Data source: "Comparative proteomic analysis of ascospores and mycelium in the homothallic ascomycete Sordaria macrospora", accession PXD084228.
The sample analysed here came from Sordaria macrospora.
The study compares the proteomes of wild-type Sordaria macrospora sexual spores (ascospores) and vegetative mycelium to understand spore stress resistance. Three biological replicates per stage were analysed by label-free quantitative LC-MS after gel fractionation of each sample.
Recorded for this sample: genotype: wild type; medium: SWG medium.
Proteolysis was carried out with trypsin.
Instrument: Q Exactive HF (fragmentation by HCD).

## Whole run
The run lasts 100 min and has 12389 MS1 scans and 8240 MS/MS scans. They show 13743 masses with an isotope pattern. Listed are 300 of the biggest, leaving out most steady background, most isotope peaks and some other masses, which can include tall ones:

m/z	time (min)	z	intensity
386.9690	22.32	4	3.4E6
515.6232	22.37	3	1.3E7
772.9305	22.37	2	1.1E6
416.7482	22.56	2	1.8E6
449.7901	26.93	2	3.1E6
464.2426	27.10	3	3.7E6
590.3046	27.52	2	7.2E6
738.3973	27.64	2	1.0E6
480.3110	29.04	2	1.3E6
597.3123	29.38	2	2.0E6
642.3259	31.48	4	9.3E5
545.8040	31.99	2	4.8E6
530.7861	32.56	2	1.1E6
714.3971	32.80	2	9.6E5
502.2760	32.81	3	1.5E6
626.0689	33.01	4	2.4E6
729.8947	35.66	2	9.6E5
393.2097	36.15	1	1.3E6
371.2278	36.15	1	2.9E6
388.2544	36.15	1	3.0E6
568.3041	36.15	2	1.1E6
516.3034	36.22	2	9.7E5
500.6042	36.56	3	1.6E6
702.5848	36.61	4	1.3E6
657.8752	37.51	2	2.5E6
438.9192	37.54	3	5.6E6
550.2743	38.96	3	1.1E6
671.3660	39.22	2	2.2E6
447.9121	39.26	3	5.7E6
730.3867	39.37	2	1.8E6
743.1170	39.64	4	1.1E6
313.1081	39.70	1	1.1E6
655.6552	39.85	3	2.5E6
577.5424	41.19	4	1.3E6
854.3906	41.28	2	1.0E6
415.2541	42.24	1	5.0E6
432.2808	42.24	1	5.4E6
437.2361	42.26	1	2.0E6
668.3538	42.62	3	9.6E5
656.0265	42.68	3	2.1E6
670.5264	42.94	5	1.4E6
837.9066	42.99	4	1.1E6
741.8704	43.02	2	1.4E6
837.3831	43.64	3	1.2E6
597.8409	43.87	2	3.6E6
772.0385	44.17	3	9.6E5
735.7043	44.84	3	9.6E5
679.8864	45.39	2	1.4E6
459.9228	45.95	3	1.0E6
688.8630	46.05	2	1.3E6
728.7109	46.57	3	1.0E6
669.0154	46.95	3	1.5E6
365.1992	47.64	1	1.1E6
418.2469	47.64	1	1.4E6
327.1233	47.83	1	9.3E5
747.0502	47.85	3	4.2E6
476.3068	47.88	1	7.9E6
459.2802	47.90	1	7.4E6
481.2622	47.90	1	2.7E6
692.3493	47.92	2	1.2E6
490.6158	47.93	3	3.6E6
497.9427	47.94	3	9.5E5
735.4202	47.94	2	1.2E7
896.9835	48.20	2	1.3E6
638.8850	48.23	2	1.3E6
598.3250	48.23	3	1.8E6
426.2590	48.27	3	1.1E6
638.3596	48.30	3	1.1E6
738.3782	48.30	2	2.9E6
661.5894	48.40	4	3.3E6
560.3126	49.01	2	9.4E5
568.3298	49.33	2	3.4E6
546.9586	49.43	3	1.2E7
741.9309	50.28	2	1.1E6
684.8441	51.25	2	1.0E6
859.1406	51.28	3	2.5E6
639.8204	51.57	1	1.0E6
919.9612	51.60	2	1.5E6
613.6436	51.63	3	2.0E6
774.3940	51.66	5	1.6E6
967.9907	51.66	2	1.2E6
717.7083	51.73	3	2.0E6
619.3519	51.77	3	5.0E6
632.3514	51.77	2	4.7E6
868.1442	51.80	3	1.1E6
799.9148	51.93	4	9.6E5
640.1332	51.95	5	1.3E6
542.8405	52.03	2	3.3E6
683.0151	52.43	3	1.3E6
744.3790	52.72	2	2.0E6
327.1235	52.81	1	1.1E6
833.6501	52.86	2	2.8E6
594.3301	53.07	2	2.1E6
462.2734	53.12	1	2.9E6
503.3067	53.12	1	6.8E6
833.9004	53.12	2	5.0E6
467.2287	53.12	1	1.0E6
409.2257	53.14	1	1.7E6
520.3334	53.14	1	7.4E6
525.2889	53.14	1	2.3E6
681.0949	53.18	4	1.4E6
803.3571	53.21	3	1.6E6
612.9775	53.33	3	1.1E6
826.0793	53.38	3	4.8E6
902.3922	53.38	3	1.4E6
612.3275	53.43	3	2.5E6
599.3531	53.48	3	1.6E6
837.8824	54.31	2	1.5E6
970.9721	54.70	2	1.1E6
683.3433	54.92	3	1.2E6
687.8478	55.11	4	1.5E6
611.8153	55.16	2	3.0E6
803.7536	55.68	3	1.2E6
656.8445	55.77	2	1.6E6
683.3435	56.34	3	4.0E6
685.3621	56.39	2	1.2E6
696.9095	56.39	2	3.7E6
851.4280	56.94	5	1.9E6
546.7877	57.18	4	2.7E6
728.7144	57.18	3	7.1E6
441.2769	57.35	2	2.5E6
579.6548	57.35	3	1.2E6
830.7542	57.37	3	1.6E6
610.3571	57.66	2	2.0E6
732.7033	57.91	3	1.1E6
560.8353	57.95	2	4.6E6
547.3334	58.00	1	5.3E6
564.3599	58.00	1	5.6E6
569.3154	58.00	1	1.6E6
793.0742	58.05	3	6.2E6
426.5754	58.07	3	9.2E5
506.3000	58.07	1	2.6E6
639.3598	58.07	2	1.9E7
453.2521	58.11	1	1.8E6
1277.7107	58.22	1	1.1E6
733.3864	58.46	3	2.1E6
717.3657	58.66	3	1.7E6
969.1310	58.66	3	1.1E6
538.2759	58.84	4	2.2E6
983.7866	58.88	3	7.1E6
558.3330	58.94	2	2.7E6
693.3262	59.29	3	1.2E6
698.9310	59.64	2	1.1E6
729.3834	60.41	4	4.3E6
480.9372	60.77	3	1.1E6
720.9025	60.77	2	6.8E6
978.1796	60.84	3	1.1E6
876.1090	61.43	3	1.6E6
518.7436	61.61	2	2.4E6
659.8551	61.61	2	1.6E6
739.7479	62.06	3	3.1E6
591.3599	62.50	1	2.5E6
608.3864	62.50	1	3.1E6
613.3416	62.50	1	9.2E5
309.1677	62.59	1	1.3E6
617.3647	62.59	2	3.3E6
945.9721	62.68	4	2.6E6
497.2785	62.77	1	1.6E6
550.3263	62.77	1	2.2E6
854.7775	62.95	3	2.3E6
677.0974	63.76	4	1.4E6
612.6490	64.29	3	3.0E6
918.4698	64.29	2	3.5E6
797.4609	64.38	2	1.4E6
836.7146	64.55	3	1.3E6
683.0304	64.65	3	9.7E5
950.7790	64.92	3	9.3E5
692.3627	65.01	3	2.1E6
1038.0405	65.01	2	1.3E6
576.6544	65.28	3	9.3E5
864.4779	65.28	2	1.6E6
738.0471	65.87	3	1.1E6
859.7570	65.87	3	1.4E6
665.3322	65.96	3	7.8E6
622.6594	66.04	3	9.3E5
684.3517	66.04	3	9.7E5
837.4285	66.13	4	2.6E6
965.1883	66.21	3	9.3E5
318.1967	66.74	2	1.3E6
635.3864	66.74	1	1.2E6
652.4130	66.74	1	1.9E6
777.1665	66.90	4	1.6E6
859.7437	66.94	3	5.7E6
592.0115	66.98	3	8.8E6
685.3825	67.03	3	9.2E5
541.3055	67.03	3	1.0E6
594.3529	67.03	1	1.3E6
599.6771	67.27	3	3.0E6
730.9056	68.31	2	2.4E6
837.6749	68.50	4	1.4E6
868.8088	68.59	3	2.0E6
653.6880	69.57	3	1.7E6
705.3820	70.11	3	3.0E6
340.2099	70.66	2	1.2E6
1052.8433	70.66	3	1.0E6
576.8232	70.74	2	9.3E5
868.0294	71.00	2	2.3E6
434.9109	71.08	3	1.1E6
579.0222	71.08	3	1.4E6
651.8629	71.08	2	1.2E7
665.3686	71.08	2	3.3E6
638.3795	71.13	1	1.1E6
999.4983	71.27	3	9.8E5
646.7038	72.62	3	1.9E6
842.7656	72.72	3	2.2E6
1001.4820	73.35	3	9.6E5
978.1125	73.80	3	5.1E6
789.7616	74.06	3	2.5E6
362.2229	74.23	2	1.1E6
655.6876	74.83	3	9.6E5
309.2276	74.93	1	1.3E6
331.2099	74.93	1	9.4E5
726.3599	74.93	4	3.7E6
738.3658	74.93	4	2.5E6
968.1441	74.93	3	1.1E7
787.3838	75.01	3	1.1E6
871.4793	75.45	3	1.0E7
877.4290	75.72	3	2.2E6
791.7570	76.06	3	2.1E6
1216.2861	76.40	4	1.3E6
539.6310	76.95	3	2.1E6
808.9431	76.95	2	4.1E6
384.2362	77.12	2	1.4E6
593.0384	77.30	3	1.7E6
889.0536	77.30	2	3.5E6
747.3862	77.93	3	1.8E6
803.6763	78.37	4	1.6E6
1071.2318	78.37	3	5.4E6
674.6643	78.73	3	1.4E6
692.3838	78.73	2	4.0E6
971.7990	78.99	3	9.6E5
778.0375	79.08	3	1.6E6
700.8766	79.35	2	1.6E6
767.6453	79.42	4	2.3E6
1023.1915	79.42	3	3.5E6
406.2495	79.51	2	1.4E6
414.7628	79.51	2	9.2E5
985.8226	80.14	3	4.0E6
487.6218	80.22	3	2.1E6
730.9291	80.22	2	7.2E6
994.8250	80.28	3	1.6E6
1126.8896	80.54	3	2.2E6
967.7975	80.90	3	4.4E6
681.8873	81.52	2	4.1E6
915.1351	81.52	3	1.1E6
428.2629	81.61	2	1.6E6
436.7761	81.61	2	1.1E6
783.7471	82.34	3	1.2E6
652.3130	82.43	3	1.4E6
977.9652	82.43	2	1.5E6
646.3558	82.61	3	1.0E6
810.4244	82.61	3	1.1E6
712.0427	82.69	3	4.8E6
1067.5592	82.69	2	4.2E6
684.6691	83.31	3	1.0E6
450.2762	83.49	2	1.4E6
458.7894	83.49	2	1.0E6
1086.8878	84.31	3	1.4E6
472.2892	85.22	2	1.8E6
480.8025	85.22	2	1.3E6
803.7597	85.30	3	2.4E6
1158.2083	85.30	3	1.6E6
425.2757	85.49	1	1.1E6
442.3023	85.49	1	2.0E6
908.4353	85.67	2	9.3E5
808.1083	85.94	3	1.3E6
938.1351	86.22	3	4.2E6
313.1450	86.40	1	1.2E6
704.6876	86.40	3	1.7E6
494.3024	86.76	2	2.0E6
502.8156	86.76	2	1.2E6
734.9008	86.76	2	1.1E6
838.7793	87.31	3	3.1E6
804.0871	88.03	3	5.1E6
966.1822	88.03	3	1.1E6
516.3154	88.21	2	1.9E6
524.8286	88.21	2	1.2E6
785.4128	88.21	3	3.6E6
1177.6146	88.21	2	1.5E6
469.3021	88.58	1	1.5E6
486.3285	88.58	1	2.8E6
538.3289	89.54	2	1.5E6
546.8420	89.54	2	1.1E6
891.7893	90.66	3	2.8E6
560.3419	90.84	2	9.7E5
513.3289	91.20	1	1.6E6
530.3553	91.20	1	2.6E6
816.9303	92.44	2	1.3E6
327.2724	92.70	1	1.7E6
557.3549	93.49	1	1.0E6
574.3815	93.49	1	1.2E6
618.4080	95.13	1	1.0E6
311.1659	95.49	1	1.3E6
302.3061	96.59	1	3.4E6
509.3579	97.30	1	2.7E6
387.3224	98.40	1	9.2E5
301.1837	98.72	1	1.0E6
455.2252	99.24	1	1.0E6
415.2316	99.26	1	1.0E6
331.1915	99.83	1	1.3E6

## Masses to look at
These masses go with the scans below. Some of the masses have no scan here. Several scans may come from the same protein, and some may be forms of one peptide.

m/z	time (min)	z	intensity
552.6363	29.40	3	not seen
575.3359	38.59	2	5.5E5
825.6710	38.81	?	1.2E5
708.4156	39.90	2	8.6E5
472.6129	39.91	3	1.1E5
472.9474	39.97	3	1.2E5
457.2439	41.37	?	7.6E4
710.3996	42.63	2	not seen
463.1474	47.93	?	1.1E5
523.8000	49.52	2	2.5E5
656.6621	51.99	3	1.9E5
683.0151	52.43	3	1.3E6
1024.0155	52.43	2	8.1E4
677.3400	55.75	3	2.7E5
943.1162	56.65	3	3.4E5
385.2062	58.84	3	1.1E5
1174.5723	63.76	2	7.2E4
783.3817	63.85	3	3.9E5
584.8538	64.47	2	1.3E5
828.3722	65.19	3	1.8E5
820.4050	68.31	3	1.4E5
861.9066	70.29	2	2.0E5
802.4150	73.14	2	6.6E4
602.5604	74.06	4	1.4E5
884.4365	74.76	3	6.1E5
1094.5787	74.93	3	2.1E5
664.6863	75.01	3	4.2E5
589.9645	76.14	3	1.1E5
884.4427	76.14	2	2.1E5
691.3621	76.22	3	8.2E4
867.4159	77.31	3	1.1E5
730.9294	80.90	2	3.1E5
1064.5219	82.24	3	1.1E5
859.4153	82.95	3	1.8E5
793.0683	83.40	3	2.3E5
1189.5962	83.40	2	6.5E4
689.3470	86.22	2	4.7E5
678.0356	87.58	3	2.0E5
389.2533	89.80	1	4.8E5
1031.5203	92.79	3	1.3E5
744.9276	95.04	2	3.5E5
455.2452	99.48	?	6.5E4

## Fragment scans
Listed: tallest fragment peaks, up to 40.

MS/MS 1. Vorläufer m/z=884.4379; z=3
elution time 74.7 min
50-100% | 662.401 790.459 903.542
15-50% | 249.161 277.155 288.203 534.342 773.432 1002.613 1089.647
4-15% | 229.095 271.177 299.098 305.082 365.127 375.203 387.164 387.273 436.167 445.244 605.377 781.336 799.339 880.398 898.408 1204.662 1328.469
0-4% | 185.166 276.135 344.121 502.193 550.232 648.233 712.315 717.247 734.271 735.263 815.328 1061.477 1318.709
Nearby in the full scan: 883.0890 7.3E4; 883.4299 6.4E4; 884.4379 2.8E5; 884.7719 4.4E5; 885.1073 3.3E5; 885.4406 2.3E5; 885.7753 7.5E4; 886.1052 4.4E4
Call: YLFGC[+57.0215]ASVYGTNNDSVIQGAFVIR
Probability correct: 99%
Source protein: Uncharacterized protein (SMACR_02671, A0A8S9A356)
Annotated peaks: 229.095 (int. NN), 249.161 (a2), 271.177 (y2-NH3), 276.135 (int. GAF), 277.155 (b2), 288.203 (y2), 344.121 (int. NND), 365.127 (int. FGC[+57.0215]), 375.203 (int. GAFV), 387.164 (int. GTNN), 387.273 (y3), 436.167 (int. FGC[+57.0215]A), 534.342 (y4), 605.377 (y5), 662.401 (y6), 712.315 (b6), 773.432 (y7-NH3), 781.336 (b7-H2O), 790.459 (y7), 799.339 (b7), 880.398 (b8-H2O), 898.408 (b8), 903.542 (y8), 1002.613 (y9), 1061.477 (b9), 1089.647 (y10), 1204.662 (y11), 1318.709 (y12)

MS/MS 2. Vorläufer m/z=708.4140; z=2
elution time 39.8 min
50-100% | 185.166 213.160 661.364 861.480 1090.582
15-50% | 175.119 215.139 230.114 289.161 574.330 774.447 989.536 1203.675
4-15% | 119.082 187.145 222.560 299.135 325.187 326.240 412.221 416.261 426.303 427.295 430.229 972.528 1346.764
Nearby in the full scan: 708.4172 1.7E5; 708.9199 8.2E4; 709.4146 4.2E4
Call: LVITQSISGTGALR
Probability correct: 99%
Source protein: Aspartate aminotransferase (SMACR_08142, A0A8S8ZH96)
Annotated peaks: 175.119 (y1), 185.166 (a2), 187.145 (int. IT-CO), 213.160 (b2), 215.139 (int. IT), 230.114 (int. TQ), 326.240 (b3), 416.261 (y4), 427.295 (b4), 430.229 (int. ITQS), 574.330 (y6), 661.364 (y7), 774.447 (y8), 861.480 (y9), 989.536 (y10), 1090.582 (y11), 1203.675 (y12)

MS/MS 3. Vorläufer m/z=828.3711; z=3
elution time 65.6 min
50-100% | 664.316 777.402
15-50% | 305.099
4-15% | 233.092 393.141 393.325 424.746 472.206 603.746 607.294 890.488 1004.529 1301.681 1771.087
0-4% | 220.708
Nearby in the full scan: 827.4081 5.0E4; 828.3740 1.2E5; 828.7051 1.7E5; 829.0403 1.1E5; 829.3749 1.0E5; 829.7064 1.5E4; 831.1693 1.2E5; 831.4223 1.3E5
Call: YNDELTM[+15.9949]TFM[+15.9949]SNNLIGGFNNR
Probability correct: 90%
Source protein: Uncharacterized protein (SMACR_02671, A0A8S9A356)
Annotated peaks: 393.141 (b3), 472.206 (int. NDEL), 607.294 (y5), 664.316 (y6), 777.402 (y7), 890.488 (y8), 1004.529 (y9)

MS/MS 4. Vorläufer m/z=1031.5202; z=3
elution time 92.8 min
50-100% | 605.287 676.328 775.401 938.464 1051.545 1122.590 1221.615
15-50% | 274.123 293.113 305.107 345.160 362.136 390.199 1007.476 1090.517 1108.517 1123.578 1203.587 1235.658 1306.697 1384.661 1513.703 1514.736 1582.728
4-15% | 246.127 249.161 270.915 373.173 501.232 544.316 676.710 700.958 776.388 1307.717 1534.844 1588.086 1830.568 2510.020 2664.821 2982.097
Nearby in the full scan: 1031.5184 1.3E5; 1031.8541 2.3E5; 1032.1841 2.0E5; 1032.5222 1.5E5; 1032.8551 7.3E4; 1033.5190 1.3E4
Call: VPTFVGADGYTLYEC[+57.0215]IAIAIYVASQNEK
Probability correct: 99%
Source protein: Uncharacterized protein (SMACR_02671, A0A8S9A356)
Annotated peaks: 246.127 (int. C[+57.0215]I-CO), 274.123 (int. C[+57.0215]I), 293.113 (int. YE), 345.160 (int. C[+57.0215]IA), 373.173 (y3-NH3), 390.199 (y3), 501.232 (y4-NH3), 544.316 (b5), 605.287 (y5), 676.328 (y6), 775.401 (y7), 938.464 (y8), 1007.476 (b10), 1051.545 (y9), 1090.517 (b11-H2O), 1108.517 (b11), 1122.590 (y10), 1203.587 (b12-H2O), 1221.615 (b12), 1235.658 (y11), 1306.697 (y12), 1384.661 (b13), 1513.703 (b14)

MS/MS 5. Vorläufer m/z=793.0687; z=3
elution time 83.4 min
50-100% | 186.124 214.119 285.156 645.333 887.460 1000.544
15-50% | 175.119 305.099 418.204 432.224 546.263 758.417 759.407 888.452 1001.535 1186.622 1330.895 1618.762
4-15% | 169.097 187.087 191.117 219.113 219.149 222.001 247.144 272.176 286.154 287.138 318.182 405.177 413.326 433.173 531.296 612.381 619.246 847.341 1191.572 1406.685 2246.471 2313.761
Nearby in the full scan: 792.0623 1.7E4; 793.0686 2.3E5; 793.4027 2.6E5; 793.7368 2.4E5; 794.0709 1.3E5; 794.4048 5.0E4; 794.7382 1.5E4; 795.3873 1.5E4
Call: NVAFVLDPDGYWIELVQNER
Probability correct: 99%
Source protein: Lactoylglutathione lyase (SMACR_03451, A0A8S8ZWS3)
Annotated peaks: 175.119 (y1), 186.124 (a2), 191.117 (int. AF-CO), 214.119 (b2), 219.113 (int. AF), 219.149 (int. FV-CO), 247.144 (int. FV), 285.156 (b3), 286.154 (y2-H2O), 287.138 (y2-NH3), 318.182 (int. VAF), 418.204 (y3), 432.224 (b4), 433.173 (int. PDGY), 531.296 (b5), 546.263 (y4), 645.333 (y5), 758.417 (y6), 759.407 (b7), 887.460 (y7), 1000.544 (y8), 1186.622 (y9), 1191.572 (b11)

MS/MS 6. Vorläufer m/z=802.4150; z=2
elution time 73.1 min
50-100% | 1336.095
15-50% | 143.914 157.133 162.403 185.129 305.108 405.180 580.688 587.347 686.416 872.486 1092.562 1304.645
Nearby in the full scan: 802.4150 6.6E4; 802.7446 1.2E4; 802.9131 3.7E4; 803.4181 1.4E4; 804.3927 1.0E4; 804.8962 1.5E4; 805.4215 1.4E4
Call: ALDPDGYWVEIIGR
Probability correct: 90%
Source protein: Lactoylglutathione lyase (SMACR_03451, A0A8S8ZWS3)
Annotated peaks: 157.133 (a2), 185.129 (b2), 587.347 (y5), 686.416 (y6), 872.486 (y7), 1092.562 (y9), 1304.645 (y11)

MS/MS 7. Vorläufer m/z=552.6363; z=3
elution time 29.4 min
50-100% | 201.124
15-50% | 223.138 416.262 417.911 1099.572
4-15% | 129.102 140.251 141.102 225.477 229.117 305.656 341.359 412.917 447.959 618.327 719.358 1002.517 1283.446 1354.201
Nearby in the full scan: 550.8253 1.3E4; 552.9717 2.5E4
Call: DIISKPPSVTSDAAVR
Probability correct: 90%
Source protein: PCI domain-containing protein (SMACR_02340, A0A8S8ZYV4)
Annotated peaks: 201.124 (a2), 229.117 (b2), 416.262 (y4), 618.327 (y6), 719.358 (y7), 1002.517 (y10), 1099.572 (y11)

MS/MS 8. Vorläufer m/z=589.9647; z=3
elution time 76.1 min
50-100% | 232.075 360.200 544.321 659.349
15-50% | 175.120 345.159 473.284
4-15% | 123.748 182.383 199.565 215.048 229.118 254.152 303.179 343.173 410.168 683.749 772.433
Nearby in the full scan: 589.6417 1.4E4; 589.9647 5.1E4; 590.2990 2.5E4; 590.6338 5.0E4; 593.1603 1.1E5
Call: AC[+57.0215]IIFFDEIDAIGGAR
Probability correct: 99%
Source protein: 26S proteasome regulatory subunit 7 homolog (SMACR_00604, A0A8S8ZNW1)
Annotated peaks: 175.120 (y1), 229.118 (int. ID), 232.075 (b2), 303.179 (y3), 343.173 (y4-NH3), 345.159 (b3), 360.200 (y4), 473.284 (y5), 544.321 (y6), 659.349 (y7), 772.433 (y8)

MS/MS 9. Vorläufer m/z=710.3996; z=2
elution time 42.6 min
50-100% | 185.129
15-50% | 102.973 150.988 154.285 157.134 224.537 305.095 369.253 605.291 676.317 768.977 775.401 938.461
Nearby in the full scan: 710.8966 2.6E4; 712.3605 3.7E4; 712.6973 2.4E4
Compared with scan 4, this peptide measures about 1672.75 Da lighter. Shared peaks include scan 4's y5, y7 and y8.
Call: IAIAIYVASQNEK
Probability correct: 99%
Source protein: Uncharacterized protein (SMACR_02671, A0A8S9A356)
Annotated peaks: 157.134 (a2), 185.129 (b2), 369.253 (b4), 605.291 (y5), 775.401 (y7), 938.461 (y8)

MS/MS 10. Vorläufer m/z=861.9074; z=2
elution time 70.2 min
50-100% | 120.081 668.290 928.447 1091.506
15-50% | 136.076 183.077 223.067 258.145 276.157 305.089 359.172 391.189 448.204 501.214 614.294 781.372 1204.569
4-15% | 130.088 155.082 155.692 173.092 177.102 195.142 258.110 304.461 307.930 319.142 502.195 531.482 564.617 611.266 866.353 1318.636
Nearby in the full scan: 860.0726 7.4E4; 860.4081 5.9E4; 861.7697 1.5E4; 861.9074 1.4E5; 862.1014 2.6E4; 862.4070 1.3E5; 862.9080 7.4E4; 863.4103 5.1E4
Call: EAGFNLYFLGYGDEK
Probability correct: 99%
Source protein: Lactoylglutathione lyase (SMACR_03451, A0A8S8ZWS3)
Annotated peaks: 120.081 (immonium F), 130.088 (y1-NH3), 136.076 (immonium Y), 173.092 (a2), 183.077 (b2-H2O), 258.110 (b3), 258.145 (y2-H2O), 276.157 (y2), 319.142 (int. GFN), 391.189 (y3), 448.204 (y4), 501.214 (b5-H2O), 502.195 (b5-NH3), 611.266 (y5), 614.294 (b6-H2O), 668.290 (y6), 781.372 (y7), 928.447 (y8), 1091.506 (y9), 1204.569 (y10), 1318.636 (y11)

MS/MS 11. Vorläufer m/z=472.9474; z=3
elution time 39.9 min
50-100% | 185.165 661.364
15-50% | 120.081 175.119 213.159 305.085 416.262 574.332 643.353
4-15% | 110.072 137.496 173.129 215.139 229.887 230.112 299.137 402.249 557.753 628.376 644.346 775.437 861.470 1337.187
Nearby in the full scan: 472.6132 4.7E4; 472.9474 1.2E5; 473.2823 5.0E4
Call: LVITQSISGTGALR as its M+1 isotope
Probability correct: 90%
Source protein: Aspartate aminotransferase (SMACR_08142, A0A8S8ZH96)
Annotated peaks: 175.119 (y1), 185.165 (a2), 213.159 (b2), 215.139 (int. IT), 230.112 (int. TQ), 416.262 (y4), 574.332 (y6), 643.353 (y7-H2O), 661.364 (y7), 861.470 (y9)

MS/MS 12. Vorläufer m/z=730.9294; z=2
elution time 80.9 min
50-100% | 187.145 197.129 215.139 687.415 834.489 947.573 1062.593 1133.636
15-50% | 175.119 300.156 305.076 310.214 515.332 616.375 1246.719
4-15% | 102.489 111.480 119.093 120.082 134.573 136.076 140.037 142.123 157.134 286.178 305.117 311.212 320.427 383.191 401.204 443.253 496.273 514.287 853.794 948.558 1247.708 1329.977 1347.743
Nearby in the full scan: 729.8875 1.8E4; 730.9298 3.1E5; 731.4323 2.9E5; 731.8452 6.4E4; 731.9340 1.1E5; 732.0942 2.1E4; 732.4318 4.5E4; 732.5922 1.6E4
Call: ITLADLFATGIVAR
Probability correct: 99%
Source protein: Uncharacterized protein (SMACR_02671, A0A8S9A356)
Annotated peaks: 120.082 (immonium F), 175.119 (y1), 187.145 (a2), 197.129 (b2-H2O), 215.139 (b2), 286.178 (int. TLA), 300.156 (int. LAD), 310.214 (b3-H2O), 401.204 (int. TLAD), 496.273 (b5-H2O), 514.287 (b5), 515.332 (y5), 616.375 (y6), 687.415 (y7), 834.489 (y8), 947.573 (y9), 1062.593 (y10), 1133.636 (y11), 1246.719 (y12), 1347.743 (y13)

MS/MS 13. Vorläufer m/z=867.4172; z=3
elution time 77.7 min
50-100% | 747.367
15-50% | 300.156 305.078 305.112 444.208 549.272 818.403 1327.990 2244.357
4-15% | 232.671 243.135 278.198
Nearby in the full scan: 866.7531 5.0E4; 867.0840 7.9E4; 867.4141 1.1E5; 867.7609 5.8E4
Call: IEGVFSGTM[+15.9949]SFLFNSFAPTSGSGGGK as its M+2 isotope
Probability correct: 60%
Source protein: Homoserine dehydrogenase (SMACR_06351, A0A8S8ZYU5), if the peptide is right
Annotated peaks: 243.135 (b2), 300.156 (b3), 747.367 (y9), 818.403 (y10)

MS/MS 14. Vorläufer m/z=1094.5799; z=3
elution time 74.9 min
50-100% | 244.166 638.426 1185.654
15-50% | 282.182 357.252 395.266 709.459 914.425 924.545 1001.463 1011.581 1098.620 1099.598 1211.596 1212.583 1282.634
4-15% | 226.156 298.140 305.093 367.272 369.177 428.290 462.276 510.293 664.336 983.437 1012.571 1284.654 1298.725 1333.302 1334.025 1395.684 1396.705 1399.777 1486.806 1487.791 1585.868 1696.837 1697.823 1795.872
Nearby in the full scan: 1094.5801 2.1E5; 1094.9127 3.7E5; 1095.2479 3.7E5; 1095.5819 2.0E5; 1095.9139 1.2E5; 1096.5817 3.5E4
Call: KAVYSDSYSPIALDSVVSTLSSSSQAPLALPK
Probability correct: 99%
Source protein: Homoserine dehydrogenase (SMACR_06351, A0A8S8ZYU5)
Annotated peaks: 226.156 (y2-H2O), 244.166 (y2), 282.182 (b3-NH3), 357.252 (y3), 395.266 (int. PIAL), 428.290 (y4), 462.276 (b4), 510.293 (int. PIALD), 638.426 (y6), 664.336 (b6), 709.459 (y7), 914.425 (b8), 924.545 (y9), 983.437 (b9-H2O), 1001.463 (b9), 1011.581 (y10), 1098.620 (y11), 1185.654 (y12), 1211.596 (b11), 1282.634 (b12), 1298.725 (y13), 1399.777 (y14), 1486.806 (y15), 1585.868 (y16), 1696.837 (b16)

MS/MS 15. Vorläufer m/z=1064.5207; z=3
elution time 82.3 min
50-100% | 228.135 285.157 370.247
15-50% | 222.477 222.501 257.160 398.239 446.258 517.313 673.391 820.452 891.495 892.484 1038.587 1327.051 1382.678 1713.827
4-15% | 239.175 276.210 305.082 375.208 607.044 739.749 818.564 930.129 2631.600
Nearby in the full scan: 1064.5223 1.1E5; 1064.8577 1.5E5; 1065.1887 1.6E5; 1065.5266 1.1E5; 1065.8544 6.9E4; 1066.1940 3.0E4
Call: GIGGIFFDDLDETVSDKENTFAFVQDALK
Probability correct: 90%
Source protein: coproporphyrinogen oxidase (SMACR_02306, A0A8S8ZYG4)
Annotated peaks: 228.135 (b3), 257.160 (a4), 285.157 (b4), 370.247 (a5), 398.239 (b5), 446.258 (y4), 673.391 (y6), 820.452 (y7), 891.495 (y8), 1382.678 (y12)

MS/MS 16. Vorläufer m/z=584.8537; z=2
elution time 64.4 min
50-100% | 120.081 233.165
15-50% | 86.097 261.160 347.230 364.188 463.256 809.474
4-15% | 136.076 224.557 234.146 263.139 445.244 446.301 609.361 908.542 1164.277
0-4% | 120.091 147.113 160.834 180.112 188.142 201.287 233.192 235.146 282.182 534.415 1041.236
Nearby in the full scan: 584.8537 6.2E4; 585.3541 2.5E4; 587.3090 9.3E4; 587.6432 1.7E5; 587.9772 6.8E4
Call: FLVSLYVLSK
Probability correct: 99%
Source protein: Elongation factor Tu (SMACR_02588, A0A8S8ZRP3)
Annotated peaks: 86.097 (immonium L/I), 120.081 (immonium F), 136.076 (immonium Y), 147.113 (y1), 233.165 (a2), 234.146 (y2), 235.146 (int. YV-CO), 261.160 (b2), 263.139 (int. YV), 347.230 (y3), 364.188 (int. SLY), 446.301 (y4), 463.256 (int. VSLY), 609.361 (y5), 809.474 (y7), 908.542 (y8)

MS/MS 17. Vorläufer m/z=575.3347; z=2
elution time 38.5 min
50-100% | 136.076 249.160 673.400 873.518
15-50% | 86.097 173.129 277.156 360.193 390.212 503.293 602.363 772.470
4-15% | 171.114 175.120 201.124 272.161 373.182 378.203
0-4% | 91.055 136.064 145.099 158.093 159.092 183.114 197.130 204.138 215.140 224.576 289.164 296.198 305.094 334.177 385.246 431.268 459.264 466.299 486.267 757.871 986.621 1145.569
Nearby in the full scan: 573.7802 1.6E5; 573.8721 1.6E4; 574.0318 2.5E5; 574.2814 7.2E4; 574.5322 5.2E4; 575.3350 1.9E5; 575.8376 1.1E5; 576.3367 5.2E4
Call: YLTVAVITNR
Probability correct: 99%
Source protein: Eukaryotic translation initiation factor 3 subunit E (INT6, A0A8S9A3I4)
Annotated peaks: 86.097 (immonium L/I), 136.076 (immonium Y), 158.093 (y1-NH3), 171.114 (int. VA), 173.129 (int. TV-CO), 175.120 (y1), 183.114 (int. TV-H2O), 197.130 (int. LT-H2O), 201.124 (int. TV), 215.140 (int. LT), 249.160 (a2), 272.161 (int. TVA), 277.156 (b2), 289.164 (y2), 360.193 (b3-H2O), 373.182 (y3-NH3), 378.203 (b3), 385.246 (int. LTVA), 390.212 (y3), 459.264 (b4-H2O), 486.267 (y4-NH3), 503.293 (y4), 602.363 (y5), 673.400 (y6), 772.470 (y7), 873.518 (y8)

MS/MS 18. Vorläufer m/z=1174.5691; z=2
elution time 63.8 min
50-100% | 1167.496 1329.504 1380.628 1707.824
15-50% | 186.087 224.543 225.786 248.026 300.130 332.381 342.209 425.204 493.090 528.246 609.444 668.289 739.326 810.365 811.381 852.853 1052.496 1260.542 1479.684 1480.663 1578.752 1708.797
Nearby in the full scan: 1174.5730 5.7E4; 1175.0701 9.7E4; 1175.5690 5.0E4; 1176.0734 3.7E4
Call: ANNLDIEVVNVDLEAANEDYK
Probability correct: 99%
Source protein: Uncharacterized protein (SMACR_02671, A0A8S9A356)
Annotated peaks: 186.087 (b2), 300.130 (b3), 425.204 (y3), 528.246 (b5), 668.289 (y5), 739.326 (y6), 810.365 (y7), 1052.496 (y9), 1380.628 (y12), 1479.684 (y13), 1578.752 (y14), 1707.824 (y15)

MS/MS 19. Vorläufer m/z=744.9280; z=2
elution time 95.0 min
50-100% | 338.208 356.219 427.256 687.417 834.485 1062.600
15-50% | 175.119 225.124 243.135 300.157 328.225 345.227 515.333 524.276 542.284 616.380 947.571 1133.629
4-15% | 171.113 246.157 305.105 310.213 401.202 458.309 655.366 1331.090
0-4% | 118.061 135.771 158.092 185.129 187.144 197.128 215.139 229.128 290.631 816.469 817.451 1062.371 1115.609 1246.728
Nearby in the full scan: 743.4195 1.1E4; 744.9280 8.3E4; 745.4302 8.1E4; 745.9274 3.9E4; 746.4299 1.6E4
Relative to scan 12, this peptide measures about 28.00 Da heavier. Shared peaks include that scan's y5, y6, y7, y8, y9, y10, y11 and y12. Shifted by that mass: scan 12's b2 to 243.135, b5 to 542.284.
Call: [+27.9949]-ITLADLFATGIVAR
Probability correct: 90%
Source protein: Uncharacterized protein (SMACR_02671, A0A8S9A356)
Annotated peaks: 158.092 (y1-NH3), 171.113 (int. GI), 175.119 (y1), 185.129 (int. LA), 215.139 (a2), 225.124 (b2-H2O), 229.128 (y2-NH3), 243.135 (b2), 246.157 (y2), 300.157 (int. LAD), 328.225 (a3), 338.208 (b3-H2O), 345.227 (y3), 356.219 (b3), 401.202 (int. TLAD), 427.256 (b4), 458.309 (y4), 515.333 (y5), 524.276 (b5-H2O), 542.284 (b5), 616.380 (y6), 655.366 (b6), 687.417 (y7), 816.469 (y8-H2O), 817.451 (y8-NH3), 834.485 (y8), 947.571 (y9), 1062.600 (y10), 1133.629 (y11), 1246.728 (y12)

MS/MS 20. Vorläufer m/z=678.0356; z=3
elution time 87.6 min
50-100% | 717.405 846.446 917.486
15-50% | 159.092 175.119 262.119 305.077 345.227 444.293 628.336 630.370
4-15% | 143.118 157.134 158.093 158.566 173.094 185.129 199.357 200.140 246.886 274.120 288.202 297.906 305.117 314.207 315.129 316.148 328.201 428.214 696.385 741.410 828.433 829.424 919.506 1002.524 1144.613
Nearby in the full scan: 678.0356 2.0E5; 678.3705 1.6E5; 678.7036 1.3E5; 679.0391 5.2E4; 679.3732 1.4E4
Call: LAQDSLLFNLAESWVGLR
Probability correct: 99%
Source protein: Coatomer subunit epsilon (SMACR_02690, A0A8S9A5W7)
Annotated peaks: 157.134 (a2), 158.093 (y1-NH3), 159.092 (immonium W), 175.119 (y1), 185.129 (b2), 262.119 (int. FN), 274.120 (int. SW), 288.202 (y2), 314.207 (int. SLL), 315.129 (int. AQD), 328.201 (y3-NH3), 345.227 (y3), 428.214 (b4), 444.293 (y4), 628.336 (b6), 630.370 (y5), 717.405 (y6), 741.410 (b7), 828.433 (y7-H2O), 829.424 (y7-NH3), 846.446 (y7), 917.486 (y8), 1002.524 (b9), 1144.613 (y10)

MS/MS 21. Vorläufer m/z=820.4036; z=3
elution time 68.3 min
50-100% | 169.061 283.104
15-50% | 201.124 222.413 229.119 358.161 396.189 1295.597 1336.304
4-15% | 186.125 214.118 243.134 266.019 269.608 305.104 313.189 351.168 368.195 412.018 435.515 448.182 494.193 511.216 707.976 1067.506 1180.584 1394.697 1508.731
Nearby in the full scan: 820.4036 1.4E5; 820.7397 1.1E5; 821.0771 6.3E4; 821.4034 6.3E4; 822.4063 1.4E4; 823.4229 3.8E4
Call: AN[-17.0265]NLDIEVVNVDLEAANEDYKK
Probability correct: 35%
Source protein: Uncharacterized protein (SMACR_02671, A0A8S9A356), if the peptide is right
Annotated peaks: 169.061 (b2), 186.125 (int. VN-CO), 201.124 (int. LD-CO), 214.118 (int. VN), 229.119 (int. LD), 243.134 (int. IE), 283.104 (b3), 313.189 (int. VVN), 358.161 (int. DIE), 368.195 (a4), 396.189 (b4), 494.193 (b5-NH3), 511.216 (b5), 1067.506 (y9), 1180.584 (y10), 1295.597 (y11), 1394.697 (y12), 1508.731 (y13)

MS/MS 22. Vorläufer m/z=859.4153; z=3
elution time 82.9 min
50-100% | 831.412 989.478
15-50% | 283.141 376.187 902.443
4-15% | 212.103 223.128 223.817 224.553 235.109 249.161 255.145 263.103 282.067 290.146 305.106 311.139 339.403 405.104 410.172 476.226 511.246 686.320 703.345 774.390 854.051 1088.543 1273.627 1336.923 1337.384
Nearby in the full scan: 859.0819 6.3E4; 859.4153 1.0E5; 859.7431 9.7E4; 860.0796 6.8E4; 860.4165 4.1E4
Call: FDLYFLGYDAPGGAVSAGANLWDR as its M+1 isotope
Probability correct: 99%
Source protein: Lactoylglutathione lyase (SMACR_03451, A0A8S8ZWS3)
Annotated peaks: 212.103 (int. PGG), 235.109 (a2), 263.103 (b2), 283.141 (int. APGG), 290.146 (y2), 311.139 (int. YF), 376.187 (b3), 476.226 (y3), 686.320 (b5), 774.390 (y6), 831.412 (y7), 902.443 (y8), 989.478 (y9), 1088.543 (y10), 1273.627 (y13)

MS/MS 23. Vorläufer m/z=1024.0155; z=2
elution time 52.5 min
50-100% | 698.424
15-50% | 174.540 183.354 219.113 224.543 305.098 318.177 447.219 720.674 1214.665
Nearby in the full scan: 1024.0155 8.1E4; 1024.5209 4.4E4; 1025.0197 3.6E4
Call: AFVEAEWSWDKPALVNGK
Probability correct: 90%
Source protein: Uncharacterized protein (SMACR_02671, A0A8S9A356)
Annotated peaks: 219.113 (b2), 318.177 (b3), 447.219 (b4), 698.424 (y7), 1214.665 (y11)

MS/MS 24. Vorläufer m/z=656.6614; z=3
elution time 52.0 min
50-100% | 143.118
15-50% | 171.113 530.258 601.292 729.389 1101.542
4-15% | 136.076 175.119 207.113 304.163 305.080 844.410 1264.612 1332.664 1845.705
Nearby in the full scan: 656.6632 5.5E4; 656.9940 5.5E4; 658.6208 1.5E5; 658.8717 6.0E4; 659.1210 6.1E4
Call: GLASFLDYGSIDKAPEER
Probability correct: 99%
Source protein: Elongation factor Tu (SMACR_02588, A0A8S8ZRP3)
Annotated peaks: 136.076 (immonium Y), 143.118 (a2), 171.113 (b2), 175.119 (y1), 304.163 (y2), 530.258 (y4), 601.292 (y5), 729.389 (y6), 844.410 (y7), 1101.542 (y10), 1264.612 (y11)

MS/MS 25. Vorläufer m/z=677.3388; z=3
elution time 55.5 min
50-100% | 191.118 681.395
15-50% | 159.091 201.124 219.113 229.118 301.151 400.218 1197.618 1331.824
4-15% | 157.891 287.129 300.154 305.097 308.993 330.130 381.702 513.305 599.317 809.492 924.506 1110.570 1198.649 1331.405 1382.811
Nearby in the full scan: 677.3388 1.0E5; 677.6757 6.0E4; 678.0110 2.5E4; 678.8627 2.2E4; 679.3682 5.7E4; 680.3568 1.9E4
Call: AFVEAEWSWDKPALVN[-17.0265]GK
Probability correct: 40%
Source protein: Uncharacterized protein (SMACR_02671, A0A8S9A356), if the peptide is right
Annotated peaks: 159.091 (immonium W), 191.118 (a2), 201.124 (int. VE-CO), 219.113 (b2), 229.118 (int. VE), 300.154 (int. VEA), 301.151 (y3), 330.130 (int. EAE), 400.218 (y4), 513.305 (y5), 599.317 (y11++), 681.395 (y7), 809.492 (y8), 924.506 (y9), 1197.618 (y11)

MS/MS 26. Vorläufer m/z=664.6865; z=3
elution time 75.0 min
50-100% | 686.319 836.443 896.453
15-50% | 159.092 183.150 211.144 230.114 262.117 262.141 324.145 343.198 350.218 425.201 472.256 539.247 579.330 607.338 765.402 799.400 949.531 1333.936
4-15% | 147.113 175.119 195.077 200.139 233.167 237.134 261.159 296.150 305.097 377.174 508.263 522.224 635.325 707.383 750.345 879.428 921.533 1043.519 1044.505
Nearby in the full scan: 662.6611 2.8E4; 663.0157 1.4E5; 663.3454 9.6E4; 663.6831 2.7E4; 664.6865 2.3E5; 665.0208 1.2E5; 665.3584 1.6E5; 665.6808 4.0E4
Call: TQLVHWALFPLFNYDK
Probability correct: 99%
Source protein: Eukaryotic translation initiation factor 3 subunit E (INT6, A0A8S9A3I4)
Annotated peaks: 147.113 (y1), 159.092 (immonium W), 183.150 (int. PL-CO), 211.144 (int. PL), 230.114 (b2), 233.167 (int. LF-CO), 237.134 (int. VH), 261.159 (int. LF), 262.117 (int. FN), 262.141 (y2), 296.150 (int. HW-CO), 324.145 (int. HW), 343.198 (b3), 350.218 (int. LVH), 425.201 (y3), 472.256 (int. PLFN), 522.224 (y4-NH3), 539.247 (y4), 579.330 (b5), 686.319 (y5), 750.345 (int. PLFNYD), 765.402 (b6), 799.400 (y6), 836.443 (b7), 879.428 (y7-NH3), 896.453 (y7), 921.533 (a8), 949.531 (b8), 1043.519 (y8)

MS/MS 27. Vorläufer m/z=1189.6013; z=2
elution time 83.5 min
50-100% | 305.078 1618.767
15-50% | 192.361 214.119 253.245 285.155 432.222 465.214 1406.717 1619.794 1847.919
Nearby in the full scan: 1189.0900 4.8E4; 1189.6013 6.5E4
Call: NVAFVLDPDGYWIELVQNER as its M+1 isotope
Probability correct: 90%
Source protein: Lactoylglutathione lyase (SMACR_03451, A0A8S8ZWS3)
Annotated peaks: 214.119 (b2), 285.155 (b3), 432.222 (b4), 1406.717 (y11), 1618.767 (y13), 1619.794 (b14)

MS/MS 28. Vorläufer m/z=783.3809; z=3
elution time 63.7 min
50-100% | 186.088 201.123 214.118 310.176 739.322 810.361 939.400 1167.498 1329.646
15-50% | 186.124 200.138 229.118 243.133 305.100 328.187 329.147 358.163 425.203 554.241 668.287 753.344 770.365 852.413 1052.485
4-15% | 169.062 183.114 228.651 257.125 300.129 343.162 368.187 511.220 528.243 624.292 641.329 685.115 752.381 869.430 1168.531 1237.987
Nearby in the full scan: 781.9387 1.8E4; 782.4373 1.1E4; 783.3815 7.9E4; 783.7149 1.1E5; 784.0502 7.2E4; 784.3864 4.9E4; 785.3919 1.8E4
The same neutral mass as scan 18, in a different charge state and at about the same time. Shared peaks include that scan's b2, b3, b5, y3, y5, y6, y7 and y9.
Call: ANNLDIEVVNVDLEAANEDYK
Probability correct: 99%
Source protein: Uncharacterized protein (SMACR_02671, A0A8S9A356)
Annotated peaks: 169.062 (b2-NH3), 186.088 (b2), 186.124 (int. VN-CO), 201.123 (int. LD-CO), 214.118 (int. VN), 229.118 (int. LD), 243.133 (int. IE), 257.125 (int. AAN), 300.129 (b3), 310.176 (y2), 328.187 (int. EVV), 343.162 (int. NLD), 358.163 (int. DIE), 425.203 (y3), 511.220 (b5-NH3), 528.243 (b5), 554.241 (y4), 624.292 (b6-NH3), 641.329 (b6), 668.287 (y5), 739.322 (y6), 753.344 (b7-NH3), 770.365 (b7), 810.361 (y7), 852.413 (b8-NH3), 869.430 (b8), 939.400 (y8), 1052.485 (y9), 1167.498 (y10)

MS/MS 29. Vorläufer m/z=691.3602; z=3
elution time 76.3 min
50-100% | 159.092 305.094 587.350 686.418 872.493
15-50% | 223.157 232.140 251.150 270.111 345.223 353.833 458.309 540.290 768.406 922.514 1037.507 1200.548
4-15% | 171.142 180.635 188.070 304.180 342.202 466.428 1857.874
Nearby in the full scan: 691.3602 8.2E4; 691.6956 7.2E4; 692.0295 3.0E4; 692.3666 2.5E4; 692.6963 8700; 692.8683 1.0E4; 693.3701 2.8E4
Against scan 6, this peptide measures about 468.24 Da heavier. The peaks in common include scan 6's y5, y6 and y7.
Call: HIAFALDPDGYWVEIIGR
Probability correct: 99%
Source protein: Lactoylglutathione lyase (SMACR_03451, A0A8S8ZWS3)
Annotated peaks: 159.092 (immonium W), 223.157 (a2), 232.140 (y2), 251.150 (b2), 304.180 (b3-H2O), 342.202 (int. VEI), 345.223 (y3), 458.309 (y4), 540.290 (b5), 587.350 (y5), 686.418 (y6), 768.406 (b7), 872.493 (y7), 1037.507 (b10)

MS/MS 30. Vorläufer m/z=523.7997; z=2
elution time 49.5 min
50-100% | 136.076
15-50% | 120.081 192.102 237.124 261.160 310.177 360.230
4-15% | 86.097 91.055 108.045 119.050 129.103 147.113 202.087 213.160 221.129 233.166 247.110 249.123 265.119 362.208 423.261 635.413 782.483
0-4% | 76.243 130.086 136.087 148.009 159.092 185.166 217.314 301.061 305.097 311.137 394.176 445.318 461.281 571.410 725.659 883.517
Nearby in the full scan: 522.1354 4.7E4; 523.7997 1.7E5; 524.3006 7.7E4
Call: YTFIVIYK
Probability correct: 99%
Source protein: Farnesyl diphosphate synthase (SMACR_03244, A0A8S9A2J7)
Annotated peaks: 86.097 (immonium L/I), 120.081 (immonium F), 129.103 (y1-H2O), 130.086 (y1-NH3), 136.076 (immonium Y), 147.113 (y1), 185.166 (int. IV-CO), 213.160 (int. IV), 221.129 (int. TF-CO), 233.166 (int. FI-CO), 237.124 (a2), 247.110 (b2-H2O), 249.123 (int. TF), 261.160 (int. FI), 265.119 (b2), 310.177 (y2), 360.230 (int. FIV), 362.208 (int. TFI), 394.176 (b3-H2O), 423.261 (y3), 635.413 (y5), 782.483 (y6)

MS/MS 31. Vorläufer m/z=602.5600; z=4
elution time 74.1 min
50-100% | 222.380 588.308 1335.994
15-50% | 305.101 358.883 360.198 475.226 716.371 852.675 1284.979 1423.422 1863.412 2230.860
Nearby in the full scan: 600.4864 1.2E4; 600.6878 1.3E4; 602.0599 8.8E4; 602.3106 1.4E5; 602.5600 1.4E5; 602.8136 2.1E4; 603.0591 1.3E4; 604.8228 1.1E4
Call: WVVYMSQRTAELQVQLDNAR
Probability correct: 60%
Source protein: CCHC-type domain-containing protein (SMACR_09760, A0A8S8Z978), if the peptide is right
Annotated peaks: 360.198 (y3), 475.226 (y4), 588.308 (y5), 716.371 (y6)

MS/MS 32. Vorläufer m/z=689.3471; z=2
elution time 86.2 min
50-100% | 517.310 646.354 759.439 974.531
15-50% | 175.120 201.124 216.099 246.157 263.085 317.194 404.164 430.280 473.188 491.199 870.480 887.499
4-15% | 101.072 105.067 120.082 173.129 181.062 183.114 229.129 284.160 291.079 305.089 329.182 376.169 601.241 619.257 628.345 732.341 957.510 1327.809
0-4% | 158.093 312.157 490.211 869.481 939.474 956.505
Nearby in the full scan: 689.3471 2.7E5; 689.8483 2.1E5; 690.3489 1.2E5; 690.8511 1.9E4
Call: C[+39.9949]FLSQLESLAAR
Probability correct: 75%
Source protein: Homoserine dehydrogenase (SMACR_06351, A0A8S8ZYU5), if the peptide is right
Annotated peaks: 101.072 (immonium Q), 120.082 (immonium F), 158.093 (y1-NH3), 173.129 (int. LS-CO), 175.120 (y1), 183.114 (int. LS-H2O), 201.124 (int. LS), 216.099 (int. SQ), 229.129 (y2-NH3), 246.157 (y2), 263.085 (a2), 291.079 (b2), 317.194 (y3), 329.182 (int. LSQ), 376.169 (a3), 404.164 (b3), 430.280 (y4), 473.188 (b4-H2O), 491.199 (b4), 517.310 (y5), 601.241 (b5-H2O), 619.257 (b5), 628.345 (y6-H2O), 646.354 (y6), 732.341 (b6), 759.439 (y7), 869.481 (y8-H2O), 887.499 (y8), 957.510 (y9-NH3), 974.531 (y9)

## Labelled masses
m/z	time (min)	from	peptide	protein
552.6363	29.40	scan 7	DIISKPPSVTSDAAVR	PCI domain-containing protein (A0A8S8ZYV4)
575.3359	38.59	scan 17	YLTVAVITNR	INT6
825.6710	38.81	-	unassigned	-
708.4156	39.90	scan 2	LVITQSISGTGALR	Aspartate aminotransferase (A0A8S8ZH96)
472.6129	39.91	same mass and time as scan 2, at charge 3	LVITQSISGTGALR	Aspartate aminotransferase (A0A8S8ZH96)
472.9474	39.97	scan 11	LVITQSISGTGALR as its M+1 isotope	Aspartate aminotransferase (A0A8S8ZH96)
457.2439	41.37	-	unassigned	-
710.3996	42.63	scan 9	IAIAIYVASQNEK	Uncharacterized protein (A0A8S9A356)
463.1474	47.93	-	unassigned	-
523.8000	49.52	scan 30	YTFIVIYK	Farnesyl diphosphate synthase (A0A8S9A2J7)
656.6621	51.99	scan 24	GLASFLDYGSIDKAPEER	Elongation factor Tu (A0A8S8ZRP3)
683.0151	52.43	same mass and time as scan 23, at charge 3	AFVEAEWSWDKPALVNGK	Uncharacterized protein (A0A8S9A356)
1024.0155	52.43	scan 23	AFVEAEWSWDKPALVNGK	Uncharacterized protein (A0A8S9A356)
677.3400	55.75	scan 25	AFVEAEWSWDKPALVN[-17.0265]GK (only a guess)	Uncharacterized protein (A0A8S9A356), if the peptide is right
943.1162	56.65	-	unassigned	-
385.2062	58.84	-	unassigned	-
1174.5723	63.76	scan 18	ANNLDIEVVNVDLEAANEDYK	Uncharacterized protein (A0A8S9A356)
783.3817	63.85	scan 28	ANNLDIEVVNVDLEAANEDYK	Uncharacterized protein (A0A8S9A356)
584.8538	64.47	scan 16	FLVSLYVLSK	Elongation factor Tu (A0A8S8ZRP3)
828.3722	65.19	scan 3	YNDELTM[+15.9949]TFM[+15.9949]SNNLIGGFNNR	Uncharacterized protein (A0A8S9A356)
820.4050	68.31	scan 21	AN[-17.0265]NLDIEVVNVDLEAANEDYKK (only a guess)	Uncharacterized protein (A0A8S9A356), if the peptide is right
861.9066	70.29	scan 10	EAGFNLYFLGYGDEK	Lactoylglutathione lyase (A0A8S8ZWS3)
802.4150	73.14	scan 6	ALDPDGYWVEIIGR	Lactoylglutathione lyase (A0A8S8ZWS3)
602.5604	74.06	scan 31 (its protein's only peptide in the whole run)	WVVYMSQRTAELQVQLDNAR (uncertain)	CCHC-type domain-containing protein (A0A8S8Z978), if the peptide is right (rests on one peptide)
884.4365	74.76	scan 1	YLFGC[+57.0215]ASVYGTNNDSVIQGAFVIR	Uncharacterized protein (A0A8S9A356)
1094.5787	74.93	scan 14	KAVYSDSYSPIALDSVVSTLSSSSQAPLALPK	Homoserine dehydrogenase (A0A8S8ZYU5)
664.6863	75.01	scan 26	TQLVHWALFPLFNYDK	INT6
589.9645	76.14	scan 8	AC[+57.0215]IIFFDEIDAIGGAR	26S proteasome regulatory subunit 7 homolog (A0A8S8ZNW1)
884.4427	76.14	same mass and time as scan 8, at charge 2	AC[+57.0215]IIFFDEIDAIGGAR	26S proteasome regulatory subunit 7 homolog (A0A8S8ZNW1)
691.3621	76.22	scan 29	HIAFALDPDGYWVEIIGR	Lactoylglutathione lyase (A0A8S8ZWS3)
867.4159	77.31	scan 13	IEGVFSGTM[+15.9949]SFLFNSFAPTSGSGGGK as its M+2 isotope (uncertain)	Homoserine dehydrogenase (A0A8S8ZYU5), if the peptide is right
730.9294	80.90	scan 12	ITLADLFATGIVAR	Uncharacterized protein (A0A8S9A356)
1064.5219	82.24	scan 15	GIGGIFFDDLDETVSDKENTFAFVQDALK	coproporphyrinogen oxidase (A0A8S8ZYG4)
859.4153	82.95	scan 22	FDLYFLGYDAPGGAVSAGANLWDR as its M+1 isotope	Lactoylglutathione lyase (A0A8S8ZWS3)
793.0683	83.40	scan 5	NVAFVLDPDGYWIELVQNER	Lactoylglutathione lyase (A0A8S8ZWS3)
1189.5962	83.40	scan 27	NVAFVLDPDGYWIELVQNER as its M+1 isotope	Lactoylglutathione lyase (A0A8S8ZWS3)
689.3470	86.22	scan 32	C[+39.9949]FLSQLESLAAR (uncertain)	Homoserine dehydrogenase (A0A8S8ZYU5), if the peptide is right
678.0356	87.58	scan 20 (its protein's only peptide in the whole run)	LAQDSLLFNLAESWVGLR	Coatomer subunit epsilon (A0A8S9A5W7) (rests on one peptide)
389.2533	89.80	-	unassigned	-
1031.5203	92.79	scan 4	VPTFVGADGYTLYEC[+57.0215]IAIAIYVASQNEK	Uncharacterized protein (A0A8S9A356)
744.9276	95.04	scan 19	[+27.9949]-ITLADLFATGIVAR	Uncharacterized protein (A0A8S9A356)
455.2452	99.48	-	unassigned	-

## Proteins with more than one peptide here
- Scans 1, 3, 4, 9, 12, 18, 19, 23 and 28: 7 peptides of Uncharacterized protein (SMACR_02671, A0A8S9A356). These scans cover residues 24-44, 52-79, 155-168, 294-314, 321-344 and 375-392 of its 403 residues. Scans 21 and 25 may belong here too.
- Scans 5, 6, 10, 22, 27 and 29: 5 peptides of Lactoylglutathione lyase (SMACR_03451, A0A8S8ZWS3). These scans cover residues 84-107, 173-190, 242-256 and 327-346 of its 353 residues.
- Scans 16 and 24: 2 peptides of Elongation factor Tu (SMACR_02588, A0A8S8ZRP3). These scans cover residues 128-145 and 396-405 of its 490 residues.
- Scans 17 and 26: 2 peptides of Eukaryotic translation initiation factor 3 subunit E (INT6, A0A8S9A3I4). These scans cover residues 228-243 and 271-280 of its 443 residues.